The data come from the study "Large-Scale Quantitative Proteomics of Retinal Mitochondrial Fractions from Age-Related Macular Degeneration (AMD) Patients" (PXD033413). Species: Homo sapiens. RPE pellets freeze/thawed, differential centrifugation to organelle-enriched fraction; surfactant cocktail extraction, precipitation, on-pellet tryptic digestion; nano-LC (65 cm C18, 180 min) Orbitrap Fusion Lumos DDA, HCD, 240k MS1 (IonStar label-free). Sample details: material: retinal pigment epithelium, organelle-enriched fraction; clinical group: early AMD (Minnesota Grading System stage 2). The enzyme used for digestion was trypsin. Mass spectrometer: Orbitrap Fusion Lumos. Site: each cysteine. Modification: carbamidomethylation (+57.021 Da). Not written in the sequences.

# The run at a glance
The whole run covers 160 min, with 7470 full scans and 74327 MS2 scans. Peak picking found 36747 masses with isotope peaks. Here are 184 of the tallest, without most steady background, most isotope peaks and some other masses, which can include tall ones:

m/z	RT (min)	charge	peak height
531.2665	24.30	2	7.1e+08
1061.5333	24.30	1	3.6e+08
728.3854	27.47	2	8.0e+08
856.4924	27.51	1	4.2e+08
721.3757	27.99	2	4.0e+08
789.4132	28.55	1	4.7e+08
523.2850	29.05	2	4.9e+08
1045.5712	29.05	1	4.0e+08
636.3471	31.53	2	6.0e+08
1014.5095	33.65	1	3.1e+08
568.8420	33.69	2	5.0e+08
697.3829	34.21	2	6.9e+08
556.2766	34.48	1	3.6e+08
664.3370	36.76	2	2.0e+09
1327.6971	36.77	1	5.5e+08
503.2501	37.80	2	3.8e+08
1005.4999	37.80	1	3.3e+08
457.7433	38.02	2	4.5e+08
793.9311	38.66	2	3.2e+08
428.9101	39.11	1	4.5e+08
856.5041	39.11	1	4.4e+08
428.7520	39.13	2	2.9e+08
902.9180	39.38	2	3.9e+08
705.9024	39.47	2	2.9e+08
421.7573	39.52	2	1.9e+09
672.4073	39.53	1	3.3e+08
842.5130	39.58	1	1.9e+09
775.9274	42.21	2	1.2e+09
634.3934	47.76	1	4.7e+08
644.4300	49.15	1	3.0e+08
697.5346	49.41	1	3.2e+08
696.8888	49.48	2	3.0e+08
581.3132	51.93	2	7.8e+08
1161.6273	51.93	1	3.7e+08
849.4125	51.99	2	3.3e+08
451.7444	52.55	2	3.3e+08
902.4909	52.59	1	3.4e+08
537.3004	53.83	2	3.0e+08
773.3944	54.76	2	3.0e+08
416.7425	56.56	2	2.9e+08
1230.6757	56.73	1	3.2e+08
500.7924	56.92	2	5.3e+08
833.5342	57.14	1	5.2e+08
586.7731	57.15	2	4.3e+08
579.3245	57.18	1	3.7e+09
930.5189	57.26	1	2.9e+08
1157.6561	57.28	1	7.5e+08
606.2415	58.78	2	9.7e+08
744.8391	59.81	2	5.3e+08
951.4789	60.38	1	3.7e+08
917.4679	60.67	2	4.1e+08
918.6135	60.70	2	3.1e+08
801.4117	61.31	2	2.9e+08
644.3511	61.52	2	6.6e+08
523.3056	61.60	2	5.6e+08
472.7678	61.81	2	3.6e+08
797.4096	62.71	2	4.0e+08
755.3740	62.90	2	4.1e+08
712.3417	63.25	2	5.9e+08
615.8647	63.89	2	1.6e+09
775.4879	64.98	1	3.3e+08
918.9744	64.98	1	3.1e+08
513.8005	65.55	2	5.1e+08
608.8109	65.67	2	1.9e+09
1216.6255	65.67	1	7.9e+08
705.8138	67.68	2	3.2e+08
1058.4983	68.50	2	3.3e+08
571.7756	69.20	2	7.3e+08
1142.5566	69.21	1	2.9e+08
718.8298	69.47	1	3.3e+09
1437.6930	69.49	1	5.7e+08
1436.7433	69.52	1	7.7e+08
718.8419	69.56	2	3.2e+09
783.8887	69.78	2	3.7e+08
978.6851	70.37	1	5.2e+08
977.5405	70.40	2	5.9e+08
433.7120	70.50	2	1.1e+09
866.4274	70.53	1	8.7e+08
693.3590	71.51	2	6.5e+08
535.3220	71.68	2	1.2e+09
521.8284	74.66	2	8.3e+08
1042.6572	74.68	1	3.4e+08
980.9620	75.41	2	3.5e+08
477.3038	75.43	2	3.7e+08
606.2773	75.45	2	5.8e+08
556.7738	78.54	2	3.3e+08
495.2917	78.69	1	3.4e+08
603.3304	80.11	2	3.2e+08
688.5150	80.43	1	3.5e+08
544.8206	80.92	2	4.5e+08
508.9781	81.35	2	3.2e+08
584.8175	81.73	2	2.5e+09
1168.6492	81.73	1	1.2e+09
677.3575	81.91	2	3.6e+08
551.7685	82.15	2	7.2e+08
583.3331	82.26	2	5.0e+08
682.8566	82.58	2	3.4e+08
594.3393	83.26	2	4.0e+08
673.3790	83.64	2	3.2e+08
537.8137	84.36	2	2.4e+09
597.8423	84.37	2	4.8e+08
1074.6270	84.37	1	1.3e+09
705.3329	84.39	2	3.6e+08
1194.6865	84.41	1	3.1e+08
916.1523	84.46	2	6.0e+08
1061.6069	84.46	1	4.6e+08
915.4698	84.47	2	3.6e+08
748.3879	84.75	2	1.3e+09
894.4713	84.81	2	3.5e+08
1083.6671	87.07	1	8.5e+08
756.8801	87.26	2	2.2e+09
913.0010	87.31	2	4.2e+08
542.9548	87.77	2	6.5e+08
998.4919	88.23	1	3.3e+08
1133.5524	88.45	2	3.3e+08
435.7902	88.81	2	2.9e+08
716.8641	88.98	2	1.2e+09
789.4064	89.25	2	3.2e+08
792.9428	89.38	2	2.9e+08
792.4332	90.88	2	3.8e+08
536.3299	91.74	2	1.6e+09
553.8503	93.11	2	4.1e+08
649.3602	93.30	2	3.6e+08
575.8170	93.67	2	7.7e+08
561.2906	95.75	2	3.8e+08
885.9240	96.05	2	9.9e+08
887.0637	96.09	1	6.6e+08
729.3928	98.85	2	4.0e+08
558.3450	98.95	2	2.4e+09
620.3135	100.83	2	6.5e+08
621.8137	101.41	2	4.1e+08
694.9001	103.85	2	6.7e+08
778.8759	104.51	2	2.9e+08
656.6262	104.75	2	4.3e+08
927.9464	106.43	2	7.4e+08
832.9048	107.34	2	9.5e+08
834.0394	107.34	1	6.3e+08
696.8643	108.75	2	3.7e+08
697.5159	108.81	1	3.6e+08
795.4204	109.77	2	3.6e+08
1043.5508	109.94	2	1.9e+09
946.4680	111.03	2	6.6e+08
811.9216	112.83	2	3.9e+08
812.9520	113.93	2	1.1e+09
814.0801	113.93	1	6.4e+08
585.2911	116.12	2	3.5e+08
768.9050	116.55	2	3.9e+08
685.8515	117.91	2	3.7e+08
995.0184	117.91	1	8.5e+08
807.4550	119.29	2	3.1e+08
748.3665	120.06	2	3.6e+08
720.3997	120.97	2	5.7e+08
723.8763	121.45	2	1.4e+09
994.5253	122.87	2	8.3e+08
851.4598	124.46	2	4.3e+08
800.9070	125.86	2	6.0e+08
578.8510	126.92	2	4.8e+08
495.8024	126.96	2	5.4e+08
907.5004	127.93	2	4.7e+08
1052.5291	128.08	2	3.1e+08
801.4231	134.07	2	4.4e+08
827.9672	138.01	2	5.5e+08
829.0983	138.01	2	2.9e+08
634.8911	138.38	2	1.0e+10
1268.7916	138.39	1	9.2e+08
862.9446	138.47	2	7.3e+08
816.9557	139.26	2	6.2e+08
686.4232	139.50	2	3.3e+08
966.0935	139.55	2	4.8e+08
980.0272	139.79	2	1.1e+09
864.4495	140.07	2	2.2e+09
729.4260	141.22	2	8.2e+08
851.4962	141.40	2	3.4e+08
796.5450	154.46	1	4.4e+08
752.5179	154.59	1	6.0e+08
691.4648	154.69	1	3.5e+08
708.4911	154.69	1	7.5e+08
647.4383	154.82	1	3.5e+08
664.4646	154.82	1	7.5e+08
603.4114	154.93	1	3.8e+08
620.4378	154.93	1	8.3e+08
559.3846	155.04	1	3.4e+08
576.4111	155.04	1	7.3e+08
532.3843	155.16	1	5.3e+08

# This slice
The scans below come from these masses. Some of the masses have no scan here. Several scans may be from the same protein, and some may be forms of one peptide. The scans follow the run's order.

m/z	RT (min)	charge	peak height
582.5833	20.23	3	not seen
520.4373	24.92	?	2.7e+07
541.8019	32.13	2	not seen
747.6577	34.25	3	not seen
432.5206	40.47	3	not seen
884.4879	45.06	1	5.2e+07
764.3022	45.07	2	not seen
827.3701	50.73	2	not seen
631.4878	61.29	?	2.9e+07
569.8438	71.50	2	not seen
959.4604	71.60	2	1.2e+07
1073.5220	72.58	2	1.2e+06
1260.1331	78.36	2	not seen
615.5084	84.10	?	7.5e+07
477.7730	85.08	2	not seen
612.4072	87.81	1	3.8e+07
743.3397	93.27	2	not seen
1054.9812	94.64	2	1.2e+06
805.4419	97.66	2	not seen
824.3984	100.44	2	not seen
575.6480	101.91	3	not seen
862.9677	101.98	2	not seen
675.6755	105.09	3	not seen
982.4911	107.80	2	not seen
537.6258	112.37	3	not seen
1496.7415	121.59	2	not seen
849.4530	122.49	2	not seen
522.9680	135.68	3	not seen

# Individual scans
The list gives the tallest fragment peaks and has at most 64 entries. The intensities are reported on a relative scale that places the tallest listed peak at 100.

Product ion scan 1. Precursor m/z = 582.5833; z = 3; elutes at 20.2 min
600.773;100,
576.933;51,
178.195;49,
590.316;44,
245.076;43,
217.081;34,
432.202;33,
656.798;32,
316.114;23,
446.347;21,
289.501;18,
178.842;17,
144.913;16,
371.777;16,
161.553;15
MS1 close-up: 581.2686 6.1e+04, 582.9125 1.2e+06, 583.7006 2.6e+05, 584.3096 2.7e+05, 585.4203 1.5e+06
Identified fragments: y3 (432.20); y10++ (600.77); b2 (245.08); b3 (316.11); a2 (217.08)
Putative peptide: DEATEPGDQENKPCR, strong
From: Huntingtin (HTT, P42858)

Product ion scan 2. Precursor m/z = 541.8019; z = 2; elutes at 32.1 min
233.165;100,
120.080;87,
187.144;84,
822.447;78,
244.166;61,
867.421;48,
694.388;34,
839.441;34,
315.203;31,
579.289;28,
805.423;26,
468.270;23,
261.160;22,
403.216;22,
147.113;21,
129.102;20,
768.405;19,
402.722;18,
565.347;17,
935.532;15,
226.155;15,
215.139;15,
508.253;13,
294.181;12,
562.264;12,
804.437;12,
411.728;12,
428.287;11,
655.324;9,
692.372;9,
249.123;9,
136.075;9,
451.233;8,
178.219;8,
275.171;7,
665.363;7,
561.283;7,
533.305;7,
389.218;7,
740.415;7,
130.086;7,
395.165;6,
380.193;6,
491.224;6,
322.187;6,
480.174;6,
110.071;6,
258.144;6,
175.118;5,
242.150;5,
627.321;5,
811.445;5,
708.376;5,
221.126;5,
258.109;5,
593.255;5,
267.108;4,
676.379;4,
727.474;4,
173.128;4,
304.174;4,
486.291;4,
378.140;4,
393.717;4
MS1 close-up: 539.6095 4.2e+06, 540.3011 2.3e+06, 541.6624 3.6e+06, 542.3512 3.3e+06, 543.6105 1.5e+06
Identified fragments: y1 (147.11); y2 (244.17); y3 (315.20); y4 (428.29); y5 (565.35); y6 (694.39); y7 (822.45); y7++ (411.73); y8 (935.53); y8++ (468.27); b2 (261.16); b3 (389.22); b5 (655.32); b6 (768.41); b7 (839.44); y1-H2O (129.10); y1-NH3 (130.09); y2-H2O (226.16); y6-H2O (676.38); y7-H2O (804.44); y7-NH3 (805.42); y7-H2O++ (402.72); y7-NH3++ (403.22); a2 (233.17); a5 (627.32); a6 (740.42); a7 (811.45); LQ internal (242.15); QE internal (258.11); EH internal (267.11); HLA internal (322.19); EHL internal (380.19); QEH internal (395.17); EHLA internal (451.23); LQEH internal (508.25); immonium H (110.07); immonium F (120.08)
Putative peptide: FLQEHLAPK, very strong
From: Isovaleryl-CoA dehydrogenase, mitochondrial (IVD, P26440)

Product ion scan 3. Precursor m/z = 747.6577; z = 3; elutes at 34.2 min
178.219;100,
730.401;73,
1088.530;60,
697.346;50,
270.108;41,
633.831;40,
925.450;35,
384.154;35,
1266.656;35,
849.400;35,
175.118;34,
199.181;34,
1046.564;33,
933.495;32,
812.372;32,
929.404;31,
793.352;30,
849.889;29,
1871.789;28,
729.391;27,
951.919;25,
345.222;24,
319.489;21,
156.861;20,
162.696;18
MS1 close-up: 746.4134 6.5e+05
Identified fragments: y6 (697.35); y7 (812.37); y8 (925.45); y9 (1088.53); y14++ (849.40); y15++ (929.40); b3 (270.11); b4 (384.15)
Putative peptide: GPDNCIQCAHYIDGPHCVK, strong
From: Epidermal growth factor receptor (EGFR, P00533)

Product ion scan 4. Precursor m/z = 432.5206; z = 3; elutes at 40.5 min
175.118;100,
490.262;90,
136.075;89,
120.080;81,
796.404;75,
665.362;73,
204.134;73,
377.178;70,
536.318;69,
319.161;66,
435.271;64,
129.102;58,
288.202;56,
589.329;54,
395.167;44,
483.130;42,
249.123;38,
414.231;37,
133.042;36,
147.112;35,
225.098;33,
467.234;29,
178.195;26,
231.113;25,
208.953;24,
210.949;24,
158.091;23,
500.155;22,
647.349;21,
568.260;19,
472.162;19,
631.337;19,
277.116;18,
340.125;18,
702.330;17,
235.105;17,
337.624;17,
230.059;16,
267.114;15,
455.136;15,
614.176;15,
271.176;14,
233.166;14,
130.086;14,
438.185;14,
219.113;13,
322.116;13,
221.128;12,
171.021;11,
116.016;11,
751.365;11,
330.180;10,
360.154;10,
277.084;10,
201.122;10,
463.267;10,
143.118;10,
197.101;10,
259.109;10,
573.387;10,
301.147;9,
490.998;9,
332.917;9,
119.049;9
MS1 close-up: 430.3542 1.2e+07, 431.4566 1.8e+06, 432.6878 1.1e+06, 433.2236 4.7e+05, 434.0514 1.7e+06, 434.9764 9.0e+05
Identified fragments: y1 (175.12); y2 (288.20); y3 (435.27); y4 (536.32); y5 (665.36); y6 (796.40); y7++ (467.23); y9++ (568.26); b4 (500.16); y1-NH3 (158.09); y2-NH3 (271.18); y5-H2O (647.35); a1 (133.04); a4 (472.16); DSH-H2O internal (322.12); DSH internal (340.13); immonium F (120.08)
Putative peptide: CDSHMETFLR, very strong
From: Proline dehydrogenase 1, mitochondrial (PRODH, O43272)

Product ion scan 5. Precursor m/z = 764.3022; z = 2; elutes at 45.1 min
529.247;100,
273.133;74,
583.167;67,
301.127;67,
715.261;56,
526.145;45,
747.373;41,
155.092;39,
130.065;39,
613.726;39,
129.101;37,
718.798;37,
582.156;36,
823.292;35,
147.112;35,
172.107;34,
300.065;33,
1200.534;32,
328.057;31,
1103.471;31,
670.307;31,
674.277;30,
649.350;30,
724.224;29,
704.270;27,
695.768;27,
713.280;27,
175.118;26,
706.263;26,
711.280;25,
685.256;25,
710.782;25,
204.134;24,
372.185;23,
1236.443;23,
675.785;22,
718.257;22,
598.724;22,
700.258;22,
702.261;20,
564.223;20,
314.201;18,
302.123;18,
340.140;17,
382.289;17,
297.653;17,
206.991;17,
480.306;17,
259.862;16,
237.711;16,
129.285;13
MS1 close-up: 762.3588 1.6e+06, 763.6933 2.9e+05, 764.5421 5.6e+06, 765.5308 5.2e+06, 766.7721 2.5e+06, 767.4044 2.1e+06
Identified fragments: -
Putative peptide: unassigned

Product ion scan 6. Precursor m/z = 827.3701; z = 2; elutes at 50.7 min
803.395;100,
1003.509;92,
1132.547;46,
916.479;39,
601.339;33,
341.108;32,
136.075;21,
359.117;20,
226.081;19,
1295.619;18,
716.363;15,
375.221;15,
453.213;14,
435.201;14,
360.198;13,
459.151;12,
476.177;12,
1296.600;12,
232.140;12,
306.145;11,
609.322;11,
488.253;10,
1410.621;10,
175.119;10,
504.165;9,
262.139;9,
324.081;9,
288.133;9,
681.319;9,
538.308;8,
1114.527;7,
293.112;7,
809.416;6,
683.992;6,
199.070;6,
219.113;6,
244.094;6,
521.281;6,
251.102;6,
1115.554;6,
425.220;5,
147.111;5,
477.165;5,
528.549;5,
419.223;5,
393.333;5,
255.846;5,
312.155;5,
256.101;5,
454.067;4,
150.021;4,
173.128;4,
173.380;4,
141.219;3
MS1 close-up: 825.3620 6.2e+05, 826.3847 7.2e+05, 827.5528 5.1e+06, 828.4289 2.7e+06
Identified fragments: y1 (175.12); y2 (232.14); y3 (360.20); y4 (488.25); y5 (601.34); y6 (716.36); y7 (803.40); y8 (916.48); y9 (1003.51); y10 (1132.55); y11 (1295.62); y12 (1410.62); b2 (244.09); b3 (359.12); y10-H2O (1114.53); b2-H2O (226.08); b3-H2O (341.11); b4-H2O (504.17); YE internal (293.11); immonium Y (136.08)
Putative peptide: ENDYESISDLQQGR, very strong
From: Phosphoprotein associated with glycosphingolipid-enriched microdomains 1 (PAG1, Q9NWQ8)

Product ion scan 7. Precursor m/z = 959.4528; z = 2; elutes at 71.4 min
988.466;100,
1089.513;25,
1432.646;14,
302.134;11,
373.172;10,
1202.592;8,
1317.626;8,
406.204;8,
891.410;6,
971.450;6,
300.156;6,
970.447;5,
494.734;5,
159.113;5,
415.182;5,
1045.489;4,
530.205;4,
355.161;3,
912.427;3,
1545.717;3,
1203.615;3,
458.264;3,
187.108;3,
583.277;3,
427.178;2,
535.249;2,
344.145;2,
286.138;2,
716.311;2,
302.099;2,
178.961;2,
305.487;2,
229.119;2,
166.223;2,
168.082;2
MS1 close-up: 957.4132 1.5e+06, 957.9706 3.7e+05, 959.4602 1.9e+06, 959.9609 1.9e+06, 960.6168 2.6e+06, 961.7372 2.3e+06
Identified fragments: y4 (406.20); y5 (535.25); y9 (891.41); y10 (988.47); y10++ (494.73); y11 (1089.51); y12 (1202.59); y13 (1317.63); y14 (1432.65); y15 (1545.72); b2 (187.11); b3 (302.13); b4 (373.17); b7 (716.31); y10-H2O (970.45); y10-NH3 (971.45); b4-H2O (355.16); b6-H2O (583.28); b9-H2O (912.43); a2 (159.11); LD internal (229.12); VDA internal (286.14); DAL internal (300.16); LDD internal (344.15); DALD internal (415.18)
Putative peptide: SVDALDDLTPPSTAESGSR, very strong
From: Lipolysis-stimulated lipoprotein receptor (LSR, Q86X29)

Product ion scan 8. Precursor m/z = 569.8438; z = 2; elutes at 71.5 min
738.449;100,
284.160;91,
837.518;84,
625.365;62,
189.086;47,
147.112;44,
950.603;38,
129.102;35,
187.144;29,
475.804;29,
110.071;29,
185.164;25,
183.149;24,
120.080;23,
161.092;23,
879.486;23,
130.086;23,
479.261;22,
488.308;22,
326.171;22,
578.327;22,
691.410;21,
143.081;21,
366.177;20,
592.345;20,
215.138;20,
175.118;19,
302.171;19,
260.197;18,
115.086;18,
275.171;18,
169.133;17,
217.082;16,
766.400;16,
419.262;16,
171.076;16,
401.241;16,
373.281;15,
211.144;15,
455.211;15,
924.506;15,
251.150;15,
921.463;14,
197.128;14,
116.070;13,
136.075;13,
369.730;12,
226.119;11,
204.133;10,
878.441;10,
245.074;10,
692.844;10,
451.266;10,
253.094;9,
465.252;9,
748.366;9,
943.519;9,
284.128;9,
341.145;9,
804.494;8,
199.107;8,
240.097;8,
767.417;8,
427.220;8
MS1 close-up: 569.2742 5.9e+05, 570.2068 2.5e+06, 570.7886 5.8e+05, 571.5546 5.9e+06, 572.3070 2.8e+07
Identified fragments: y1 (147.11); y2 (260.20); y3 (373.28); y4 (488.31); y5 (625.37); y6 (738.45); y6++ (369.73); y7 (837.52); y7++ (419.26); y8 (950.60); y8++ (475.80); b2 (189.09); b3 (302.17); b4 (401.24); b7 (766.40); b8 (879.49); y1-H2O (129.10); y1-NH3 (130.09); b2-H2O (171.08); b3-H2O (284.16); a2 (161.09); TL-CO internal (187.14); TL-H2O internal (197.13); TL internal (215.14); LH internal (251.15); HD internal (253.09); LHD internal (366.18); LHDL internal (479.26); immonium H (110.07)
Putative peptide: STLVLHDLLK, very strong
From: Active breakpoint cluster region-related protein (ABR, Q12979) (or a close relative)

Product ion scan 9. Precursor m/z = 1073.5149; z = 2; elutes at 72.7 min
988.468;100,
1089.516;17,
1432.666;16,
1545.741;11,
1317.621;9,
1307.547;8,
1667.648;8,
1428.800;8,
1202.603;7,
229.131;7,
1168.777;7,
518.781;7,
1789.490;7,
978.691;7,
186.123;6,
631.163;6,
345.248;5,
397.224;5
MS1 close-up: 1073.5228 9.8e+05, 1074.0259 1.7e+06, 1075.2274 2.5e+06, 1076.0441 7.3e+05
Identified fragments: y10 (988.47); y11 (1089.52); y12 (1202.60); y13 (1317.62); y14 (1432.67); y15 (1545.74); b4-NH3 (397.22)
Putative peptide: ARSVDALDDLTPPSTAESGSR via the M+1 peak, strong
From: Lipolysis-stimulated lipoprotein receptor (LSR, Q86X29)

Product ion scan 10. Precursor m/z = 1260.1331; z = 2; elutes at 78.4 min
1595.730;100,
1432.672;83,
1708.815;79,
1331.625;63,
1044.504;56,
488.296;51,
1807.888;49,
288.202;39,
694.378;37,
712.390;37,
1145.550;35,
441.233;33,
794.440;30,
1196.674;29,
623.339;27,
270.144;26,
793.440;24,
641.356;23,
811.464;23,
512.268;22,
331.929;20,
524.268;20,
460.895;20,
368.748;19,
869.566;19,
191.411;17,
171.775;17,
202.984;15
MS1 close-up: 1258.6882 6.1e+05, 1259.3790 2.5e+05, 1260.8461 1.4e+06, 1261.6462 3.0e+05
Identified fragments: y4 (488.30); y9 (1044.50); y10 (1145.55); y12 (1331.63); y13 (1432.67); y14 (1595.73); y15 (1708.82); y16 (1807.89); b3 (270.14); b5 (512.27); b7 (712.39); b8 (811.46); b7-H2O (694.38); b8-H2O (793.44); PTIE internal (441.23); PTIETV internal (641.36)
Putative peptide: APTIETVVLYTGETPSEQDQGKR, strong
From: Large ribosomal subunit protein bL32m (MRPL32, Q9BYC8)

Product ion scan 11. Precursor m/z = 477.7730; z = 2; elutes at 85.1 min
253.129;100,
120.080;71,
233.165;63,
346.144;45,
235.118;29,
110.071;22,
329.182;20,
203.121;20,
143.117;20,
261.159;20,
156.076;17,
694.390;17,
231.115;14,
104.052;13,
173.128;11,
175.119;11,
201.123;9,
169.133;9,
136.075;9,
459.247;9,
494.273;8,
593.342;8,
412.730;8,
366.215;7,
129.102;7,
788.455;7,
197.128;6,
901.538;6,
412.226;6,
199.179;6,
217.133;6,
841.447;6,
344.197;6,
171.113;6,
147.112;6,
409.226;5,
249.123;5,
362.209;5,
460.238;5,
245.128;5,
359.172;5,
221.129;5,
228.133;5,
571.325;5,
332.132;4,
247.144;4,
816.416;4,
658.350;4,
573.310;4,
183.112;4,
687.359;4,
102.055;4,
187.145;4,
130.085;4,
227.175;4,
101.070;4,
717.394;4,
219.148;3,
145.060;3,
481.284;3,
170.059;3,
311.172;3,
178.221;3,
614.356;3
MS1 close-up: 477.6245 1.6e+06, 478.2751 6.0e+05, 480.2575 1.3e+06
Identified fragments: y1 (156.08); y2 (253.13); y3 (366.22); y4 (494.27); y5 (593.34); y6 (694.39); y7 (841.45); b2 (261.16); b3 (362.21); y2-H2O (235.12); y7-H2O++ (412.23); b3-H2O (344.20); b5-H2O (571.33); a2 (233.17); TV-CO internal (173.13); TV-H2O internal (183.11); TV internal (201.12); FT-CO internal (221.13); VQ internal (228.13); FT-H2O internal (231.12); FT internal (249.12); TVQ-H2O internal (311.17); TVQ internal (329.18); immonium Q (101.07); immonium H (110.07); immonium F (120.08)
Putative peptide: LFTVQIPH, very strong
From: Guanine nucleotide-exchange factor SEC12 (PREB, Q9HCU5)

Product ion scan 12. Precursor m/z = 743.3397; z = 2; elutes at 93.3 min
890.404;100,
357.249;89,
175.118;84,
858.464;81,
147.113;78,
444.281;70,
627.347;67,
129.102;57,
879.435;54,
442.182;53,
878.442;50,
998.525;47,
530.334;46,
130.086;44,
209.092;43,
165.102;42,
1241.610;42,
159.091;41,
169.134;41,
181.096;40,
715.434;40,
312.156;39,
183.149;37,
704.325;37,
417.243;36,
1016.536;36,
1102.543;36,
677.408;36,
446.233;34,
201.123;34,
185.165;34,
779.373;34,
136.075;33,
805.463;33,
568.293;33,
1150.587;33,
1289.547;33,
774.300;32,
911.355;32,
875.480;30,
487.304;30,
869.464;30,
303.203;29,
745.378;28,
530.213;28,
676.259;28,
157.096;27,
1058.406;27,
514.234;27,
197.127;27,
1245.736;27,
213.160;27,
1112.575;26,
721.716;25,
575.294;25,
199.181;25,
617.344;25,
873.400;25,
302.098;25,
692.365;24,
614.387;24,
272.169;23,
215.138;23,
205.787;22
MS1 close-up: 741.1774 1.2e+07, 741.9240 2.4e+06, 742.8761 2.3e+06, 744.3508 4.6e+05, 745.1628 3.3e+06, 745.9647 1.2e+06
Identified fragments: y1 (175.12); y4 (446.23); y6 (704.33); y7 (890.40); y8++ (514.23); y10 (1289.55); b2 (197.13); b3 (312.16); a2 (169.13); immonium W (159.09)
Putative peptide: PVDFHWEEPSSR, very strong
From: Phosphatidylserine lipase ABHD16A (ABHD16A, O95870)

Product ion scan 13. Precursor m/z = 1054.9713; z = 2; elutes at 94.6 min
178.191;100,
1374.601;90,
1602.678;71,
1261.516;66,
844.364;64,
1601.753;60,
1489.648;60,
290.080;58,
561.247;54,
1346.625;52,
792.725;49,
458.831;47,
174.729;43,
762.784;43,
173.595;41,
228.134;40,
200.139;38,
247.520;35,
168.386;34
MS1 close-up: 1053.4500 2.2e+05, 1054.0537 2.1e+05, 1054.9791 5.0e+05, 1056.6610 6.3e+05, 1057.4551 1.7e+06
Identified fragments: b5 (561.25); b8 (844.36); b12 (1261.52); b13 (1374.60); b15 (1601.75); a13 (1346.63)
Putative peptide: GEMSRPGEVCSALNLCESL, strong
From: Prosaposin (PSAP, P07602)

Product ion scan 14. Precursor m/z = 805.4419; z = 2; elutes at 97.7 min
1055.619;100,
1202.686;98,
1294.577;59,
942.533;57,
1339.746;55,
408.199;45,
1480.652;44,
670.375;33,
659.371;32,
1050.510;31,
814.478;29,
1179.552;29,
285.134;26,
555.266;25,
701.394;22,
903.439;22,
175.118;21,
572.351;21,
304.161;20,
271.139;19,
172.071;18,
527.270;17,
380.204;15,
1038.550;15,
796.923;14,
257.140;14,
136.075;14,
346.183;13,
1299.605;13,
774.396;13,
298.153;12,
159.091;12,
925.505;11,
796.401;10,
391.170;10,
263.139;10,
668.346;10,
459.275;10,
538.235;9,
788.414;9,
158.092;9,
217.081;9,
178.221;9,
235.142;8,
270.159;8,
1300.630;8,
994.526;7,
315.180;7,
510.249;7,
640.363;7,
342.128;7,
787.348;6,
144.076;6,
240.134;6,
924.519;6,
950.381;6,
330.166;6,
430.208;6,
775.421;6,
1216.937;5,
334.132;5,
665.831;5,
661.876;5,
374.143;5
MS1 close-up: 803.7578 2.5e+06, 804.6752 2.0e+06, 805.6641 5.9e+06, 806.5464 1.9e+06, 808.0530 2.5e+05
Identified fragments: y1 (175.12); y3 (346.18); y5 (572.35); y6 (701.39); y7 (814.48); y8 (942.53); y9 (1055.62); y10 (1202.69); y11 (1339.75); y11++ (670.38); b2 (172.07); b3 (271.14); b4 (408.20); b5 (555.27); b6 (668.35); b7 (796.40); y1-NH3 (158.09); y8-H2O (924.52); y8-NH3 (925.51); b4-NH3 (391.17); b5-NH3 (538.24); a2 (144.08); a4 (380.20); a5 (527.27); prec-NH3++ (796.92); HF-CO internal (257.14); HF internal (285.13)
Putative peptide: NGVHFLQLELINGR, very strong
From: Guanine nucleotide-exchange factor SEC12 (PREB, Q9HCU5)
Probable second peptide in the scan: KWDEFEDILEER (2+), giving y2 (304.16); b2 (315.18); b3 (430.21); y5 (659.37); y6 (774.40); y7 (903.44); y8 (1050.51); y9 (1179.55); y10 (1294.58); y11 (1480.65)

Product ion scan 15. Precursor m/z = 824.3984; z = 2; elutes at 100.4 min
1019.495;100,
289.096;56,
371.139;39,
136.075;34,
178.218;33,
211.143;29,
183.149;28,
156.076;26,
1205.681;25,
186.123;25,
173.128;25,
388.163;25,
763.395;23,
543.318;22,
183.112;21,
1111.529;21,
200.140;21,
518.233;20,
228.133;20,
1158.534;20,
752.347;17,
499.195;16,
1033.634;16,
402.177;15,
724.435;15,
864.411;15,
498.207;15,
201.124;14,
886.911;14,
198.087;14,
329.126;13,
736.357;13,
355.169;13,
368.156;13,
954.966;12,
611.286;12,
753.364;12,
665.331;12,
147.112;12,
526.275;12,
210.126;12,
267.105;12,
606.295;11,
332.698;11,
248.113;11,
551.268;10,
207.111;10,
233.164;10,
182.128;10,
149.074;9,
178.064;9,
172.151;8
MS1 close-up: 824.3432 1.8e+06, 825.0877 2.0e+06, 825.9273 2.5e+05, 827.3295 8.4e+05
Identified fragments: y1 (156.08); y3 (355.17); y4 (518.23); y9 (1019.50); b2 (228.13); b3 (388.16); y2-NH3 (267.11); b2-H2O (210.13); b3-NH3 (371.14); b4-H2O (498.21); b4-NH3 (499.20); a2 (200.14); CQL internal (402.18); immonium Y (136.08)
Putative peptide: QVCQLPGLFSYAQH, very strong
From: Mitochondrial carrier homolog 2 (MTCH2, Q9Y6C9)

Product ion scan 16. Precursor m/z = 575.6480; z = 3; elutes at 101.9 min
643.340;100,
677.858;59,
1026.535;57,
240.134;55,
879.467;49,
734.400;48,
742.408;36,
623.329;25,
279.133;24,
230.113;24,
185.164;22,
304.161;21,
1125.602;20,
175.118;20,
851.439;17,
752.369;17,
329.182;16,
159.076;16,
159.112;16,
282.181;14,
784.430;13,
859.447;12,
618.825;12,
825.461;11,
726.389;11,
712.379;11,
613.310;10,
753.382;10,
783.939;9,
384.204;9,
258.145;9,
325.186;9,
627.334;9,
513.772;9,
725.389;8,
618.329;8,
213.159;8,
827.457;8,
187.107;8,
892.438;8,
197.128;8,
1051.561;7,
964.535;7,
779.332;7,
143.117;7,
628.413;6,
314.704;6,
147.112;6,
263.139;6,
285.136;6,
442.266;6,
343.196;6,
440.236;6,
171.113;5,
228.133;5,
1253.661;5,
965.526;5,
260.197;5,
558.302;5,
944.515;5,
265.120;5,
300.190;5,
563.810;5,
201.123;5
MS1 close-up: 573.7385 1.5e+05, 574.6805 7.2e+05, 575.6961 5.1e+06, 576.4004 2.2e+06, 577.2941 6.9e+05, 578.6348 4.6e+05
Identified fragments: y1 (175.12); y2 (304.16); y5 (643.34); y6 (742.41); y7 (879.47); y7++ (440.24); y8 (1026.54); y8++ (513.77); y9 (1125.60); y10 (1253.66); y10++ (627.33); y11++ (677.86); y12++ (734.40); y13++ (783.94); y14++ (827.46); b2 (159.08); b3 (258.15); y6-NH3 (725.39); y10-H2O++ (618.33); y10-NH3++ (618.83); b3-H2O (240.13); b9-H2O (965.53); SV-CO internal (159.11); VI-CO internal (185.16); SV internal (187.11); VP internal (197.13); VI internal (213.16); QV internal (228.13); TQ internal (230.11); SVI-H2O internal (282.18); FH internal (285.14); SVI internal (300.19); ITQ-H2O internal (325.19); TQV internal (329.18); ITQ internal (343.20); VFH internal (384.20); VITQ internal (442.27)
Putative peptide: ASVITQVFHVPLEER, very strong
From: Vigilin (HDLBP, Q00341)

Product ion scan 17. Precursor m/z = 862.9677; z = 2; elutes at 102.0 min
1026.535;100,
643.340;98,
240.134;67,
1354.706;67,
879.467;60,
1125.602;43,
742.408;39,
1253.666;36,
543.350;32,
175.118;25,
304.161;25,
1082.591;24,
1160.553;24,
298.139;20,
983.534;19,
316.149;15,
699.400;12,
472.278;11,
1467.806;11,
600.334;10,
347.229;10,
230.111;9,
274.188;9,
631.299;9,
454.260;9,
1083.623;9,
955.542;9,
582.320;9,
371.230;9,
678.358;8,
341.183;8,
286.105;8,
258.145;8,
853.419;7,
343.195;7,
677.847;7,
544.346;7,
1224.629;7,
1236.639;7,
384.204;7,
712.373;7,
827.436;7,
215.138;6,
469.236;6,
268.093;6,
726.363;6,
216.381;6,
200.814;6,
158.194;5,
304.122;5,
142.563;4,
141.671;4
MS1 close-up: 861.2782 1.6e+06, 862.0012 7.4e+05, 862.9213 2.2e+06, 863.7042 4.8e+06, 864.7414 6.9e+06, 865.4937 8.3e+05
The same neutral mass as scan 16, at another charge and at about the same time. The peaks in common include scan 16's y1, y2, y5, y6, y7, y8, y9 and y10.
Identified fragments: y1 (175.12); y2 (304.16); y5 (643.34); y6 (742.41); y7 (879.47); y8 (1026.54); y9 (1125.60); y10 (1253.67); y11 (1354.71); y12 (1467.81); b3 (258.15); b4 (371.23); b5 (472.28); b6 (600.33); b7 (699.40); b9 (983.53); b10 (1082.59); y10-NH3 (1236.64); b3-H2O (240.13); b5-H2O (454.26); b6-H2O (582.32); IT internal (215.14); TQ internal (230.11); ITQ internal (343.20); VFH internal (384.20)
Putative peptide: ASVITQVFHVPLEER, very strong
From: Vigilin (HDLBP, Q00341)

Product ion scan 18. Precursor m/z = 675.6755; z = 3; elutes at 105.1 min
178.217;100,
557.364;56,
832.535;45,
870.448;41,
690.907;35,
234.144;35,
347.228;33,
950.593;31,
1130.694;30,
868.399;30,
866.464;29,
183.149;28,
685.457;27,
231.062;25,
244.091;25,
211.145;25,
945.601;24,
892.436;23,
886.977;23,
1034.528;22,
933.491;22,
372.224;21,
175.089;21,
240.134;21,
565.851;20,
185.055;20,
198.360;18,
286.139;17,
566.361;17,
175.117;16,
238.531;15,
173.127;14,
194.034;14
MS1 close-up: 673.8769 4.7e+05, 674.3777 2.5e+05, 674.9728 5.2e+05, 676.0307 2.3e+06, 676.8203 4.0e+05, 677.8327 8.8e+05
Identified fragments: y2 (234.14); y3 (347.23); y5 (557.36); y6 (685.46); y7 (832.54); y8 (945.60); y10 (1130.69); y10++ (565.85); y12++ (690.91); y15++ (870.45); b3 (286.14)
Putative peptide: DGIDDESYGQIFKPIISK, very strong
From: Histone deacetylase 2 (HDAC2, Q92769)

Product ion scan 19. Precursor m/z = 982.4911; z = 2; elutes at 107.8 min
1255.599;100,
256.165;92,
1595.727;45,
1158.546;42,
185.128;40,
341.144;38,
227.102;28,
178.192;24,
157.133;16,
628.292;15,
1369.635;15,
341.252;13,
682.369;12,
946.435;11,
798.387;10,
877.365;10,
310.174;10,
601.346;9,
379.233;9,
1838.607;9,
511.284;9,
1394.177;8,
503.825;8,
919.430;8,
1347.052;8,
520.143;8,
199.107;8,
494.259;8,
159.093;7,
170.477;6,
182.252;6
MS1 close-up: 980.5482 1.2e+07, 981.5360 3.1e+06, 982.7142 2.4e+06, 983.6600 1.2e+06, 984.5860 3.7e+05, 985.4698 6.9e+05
Identified fragments: y2 (310.17); y6 (877.37); y9 (1158.55); y10 (1255.60); y10++ (628.29); y11 (1369.64); y13 (1595.73); b2 (185.13); b3 (256.17); a2 (157.13); PE-CO internal (199.11); PE internal (227.10); PEN internal (341.14); PPAI internal (379.23); PPAID internal (494.26); immonium W (159.09)
Putative peptide: LAALPENPPAIDW(diox)AYYK, strong
From: ATP synthase peripheral stalk subunit d, mitochondrial (ATP5PD, O75947)

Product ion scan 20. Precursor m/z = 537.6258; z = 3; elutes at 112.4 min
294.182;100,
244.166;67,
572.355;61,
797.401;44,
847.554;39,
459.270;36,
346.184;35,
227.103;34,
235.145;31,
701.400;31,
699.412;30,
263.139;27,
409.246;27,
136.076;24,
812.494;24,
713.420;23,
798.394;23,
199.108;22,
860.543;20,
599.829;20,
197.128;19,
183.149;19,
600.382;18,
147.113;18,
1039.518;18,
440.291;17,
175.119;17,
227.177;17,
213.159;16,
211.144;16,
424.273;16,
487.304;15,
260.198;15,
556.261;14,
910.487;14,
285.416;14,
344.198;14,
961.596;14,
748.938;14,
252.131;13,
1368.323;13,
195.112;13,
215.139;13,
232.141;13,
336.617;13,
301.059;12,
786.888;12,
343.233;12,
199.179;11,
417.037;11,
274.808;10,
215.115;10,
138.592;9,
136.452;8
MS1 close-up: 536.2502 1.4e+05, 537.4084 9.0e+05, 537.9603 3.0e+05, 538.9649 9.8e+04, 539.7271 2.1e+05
Compared with scan 14, this peptide measures about 0.99 Da heavier. The peaks in common include scan 14's y1, y3, y5 and y6. Moved by the same mass: scan 14's b5 to 556.26, b7 to 797.40.
Identified fragments: y1 (175.12); y2 (232.14); y3 (346.18); y4 (459.27); y5 (572.36); y6 (701.40); b5 (556.26); b7 (797.40); b8 (910.49); b9 (1039.52); y2-NH3 (215.12)
Putative peptide: N(deam)GVHFLQLELINGR, very strong
From: Guanine nucleotide-exchange factor SEC12 (PREB, Q9HCU5)

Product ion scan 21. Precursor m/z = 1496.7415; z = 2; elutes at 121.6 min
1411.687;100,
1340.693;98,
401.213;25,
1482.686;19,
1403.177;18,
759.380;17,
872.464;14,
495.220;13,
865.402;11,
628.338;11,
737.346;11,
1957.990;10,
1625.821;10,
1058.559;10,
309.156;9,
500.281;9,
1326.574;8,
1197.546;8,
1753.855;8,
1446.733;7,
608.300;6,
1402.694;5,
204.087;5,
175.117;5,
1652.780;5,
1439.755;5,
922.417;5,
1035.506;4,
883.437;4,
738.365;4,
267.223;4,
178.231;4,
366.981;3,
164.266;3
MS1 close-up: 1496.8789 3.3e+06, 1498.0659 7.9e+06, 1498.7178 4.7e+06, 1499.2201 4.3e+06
Identified fragments: y1 (175.12); y3 (401.21); y4 (500.28); y5 (628.34); y6 (759.38); y7 (872.46); y9 (1058.56); y12 (1340.69); y13 (1439.76); y15 (1625.82); y18 (1957.99); y26++ (1411.69); b10 (1035.51); b16 (1652.78); y26-H2O++ (1402.69); y26-NH3++ (1403.18); PPN internal (309.16); PPNAD internal (495.22); PPNADL internal (608.30)
Putative peptide: VAPPNADLEQGFQEGVPNASVIMQVPER, strong
From: Mitochondrial fission factor (MFF, Q9GZY8)

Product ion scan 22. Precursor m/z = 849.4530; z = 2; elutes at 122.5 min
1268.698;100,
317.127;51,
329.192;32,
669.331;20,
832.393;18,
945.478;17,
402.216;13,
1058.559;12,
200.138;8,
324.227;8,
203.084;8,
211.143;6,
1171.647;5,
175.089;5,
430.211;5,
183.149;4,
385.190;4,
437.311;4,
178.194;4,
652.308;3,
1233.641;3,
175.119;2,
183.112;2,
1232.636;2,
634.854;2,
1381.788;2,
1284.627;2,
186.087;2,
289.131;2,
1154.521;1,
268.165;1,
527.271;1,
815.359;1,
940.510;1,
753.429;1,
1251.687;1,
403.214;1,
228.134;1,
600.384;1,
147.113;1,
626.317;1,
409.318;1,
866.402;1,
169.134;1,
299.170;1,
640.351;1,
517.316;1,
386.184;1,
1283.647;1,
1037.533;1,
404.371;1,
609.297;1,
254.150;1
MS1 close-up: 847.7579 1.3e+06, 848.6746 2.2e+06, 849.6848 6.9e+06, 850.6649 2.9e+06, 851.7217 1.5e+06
Identified fragments: y1 (175.12); y3 (329.19); y6 (669.33); y7 (832.39); y8 (945.48); y9 (1058.56); y10 (1171.65); y11 (1268.70); y11++ (634.85); y12 (1381.79); b2 (203.08); b3 (317.13); b4 (430.21); b6 (640.35); b7 (753.43); y6-NH3 (652.31); y7-NH3 (815.36); a2 (175.09); a3 (289.13); a4 (402.22); IP-CO internal (183.15); AN internal (186.09); NI-CO internal (200.14); IP internal (211.14); NI internal (228.13); ANI internal (299.17); IPL internal (324.23); IPLL internal (437.31)
Putative peptide: MANIPLLLYPQDGPR, very strong
From: Prosaposin (PSAP, P07602)

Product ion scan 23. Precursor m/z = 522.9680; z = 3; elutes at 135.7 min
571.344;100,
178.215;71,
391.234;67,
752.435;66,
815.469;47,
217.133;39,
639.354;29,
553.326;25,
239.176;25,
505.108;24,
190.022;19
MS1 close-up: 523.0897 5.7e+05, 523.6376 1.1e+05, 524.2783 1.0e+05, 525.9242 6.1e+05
Identified fragments: y3 (391.23); y5 (639.35); y6 (752.44); b5 (571.34); b7 (815.47); b5-H2O (553.33)
Putative peptide: KEVTLPFLFTPFK, strong
From: GPI ethanolamine phosphate transferase 1 (PIGN, O95427)

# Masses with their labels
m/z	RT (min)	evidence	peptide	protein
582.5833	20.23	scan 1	DEATEPGDQENKPCR	HTT
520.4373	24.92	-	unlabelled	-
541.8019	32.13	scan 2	FLQEHLAPK	IVD
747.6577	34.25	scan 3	GPDNCIQCAHYIDGPHCVK	EGFR
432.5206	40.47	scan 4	CDSHMETFLR	PRODH
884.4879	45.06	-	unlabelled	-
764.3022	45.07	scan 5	unlabelled	-
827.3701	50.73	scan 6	ENDYESISDLQQGR	PAG1
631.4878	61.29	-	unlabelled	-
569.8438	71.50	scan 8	STLVLHDLLK	ABR (or a close relative)
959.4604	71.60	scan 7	SVDALDDLTPPSTAESGSR	LSR
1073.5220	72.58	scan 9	ARSVDALDDLTPPSTAESGSR via the M+1 peak	LSR
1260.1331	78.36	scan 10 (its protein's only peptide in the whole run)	APTIETVVLYTGETPSEQDQGKR	MRPL32 (rests on one peptide)
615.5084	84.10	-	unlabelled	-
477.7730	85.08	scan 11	LFTVQIPH	PREB
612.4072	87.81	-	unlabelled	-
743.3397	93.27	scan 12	PVDFHWEEPSSR	ABHD16A
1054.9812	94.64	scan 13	GEMSRPGEVCSALNLCESL	PSAP
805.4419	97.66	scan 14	NGVHFLQLELINGR	PREB
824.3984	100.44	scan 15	QVCQLPGLFSYAQH	MTCH2
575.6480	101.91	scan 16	ASVITQVFHVPLEER	HDLBP
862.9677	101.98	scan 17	ASVITQVFHVPLEER	HDLBP
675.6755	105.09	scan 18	DGIDDESYGQIFKPIISK	HDAC2
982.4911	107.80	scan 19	LAALPENPPAIDW(diox)AYYK	ATP5PD
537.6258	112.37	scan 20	N(deam)GVHFLQLELINGR	PREB
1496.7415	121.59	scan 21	VAPPNADLEQGFQEGVPNASVIMQVPER	MFF
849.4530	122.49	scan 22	MANIPLLLYPQDGPR	PSAP
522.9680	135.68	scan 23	KEVTLPFLFTPFK	PIGN

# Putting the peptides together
- Scans 7 and 9: 2 peptides of Lipolysis-stimulated lipoprotein receptor (LSR, Q86X29). These scans cover residues 491-511 of its 649 residues.
- Scans 11, 14 and 20: 2 peptides of Guanine nucleotide-exchange factor SEC12 (PREB, Q9HCU5). These scans cover residues 43-56 and 264-271 of its 417 residues.
- Scans 13 and 22: 2 peptides of Prosaposin (PSAP, P07602). These scans cover residues 123-141 and 172-186 of its 524 residues.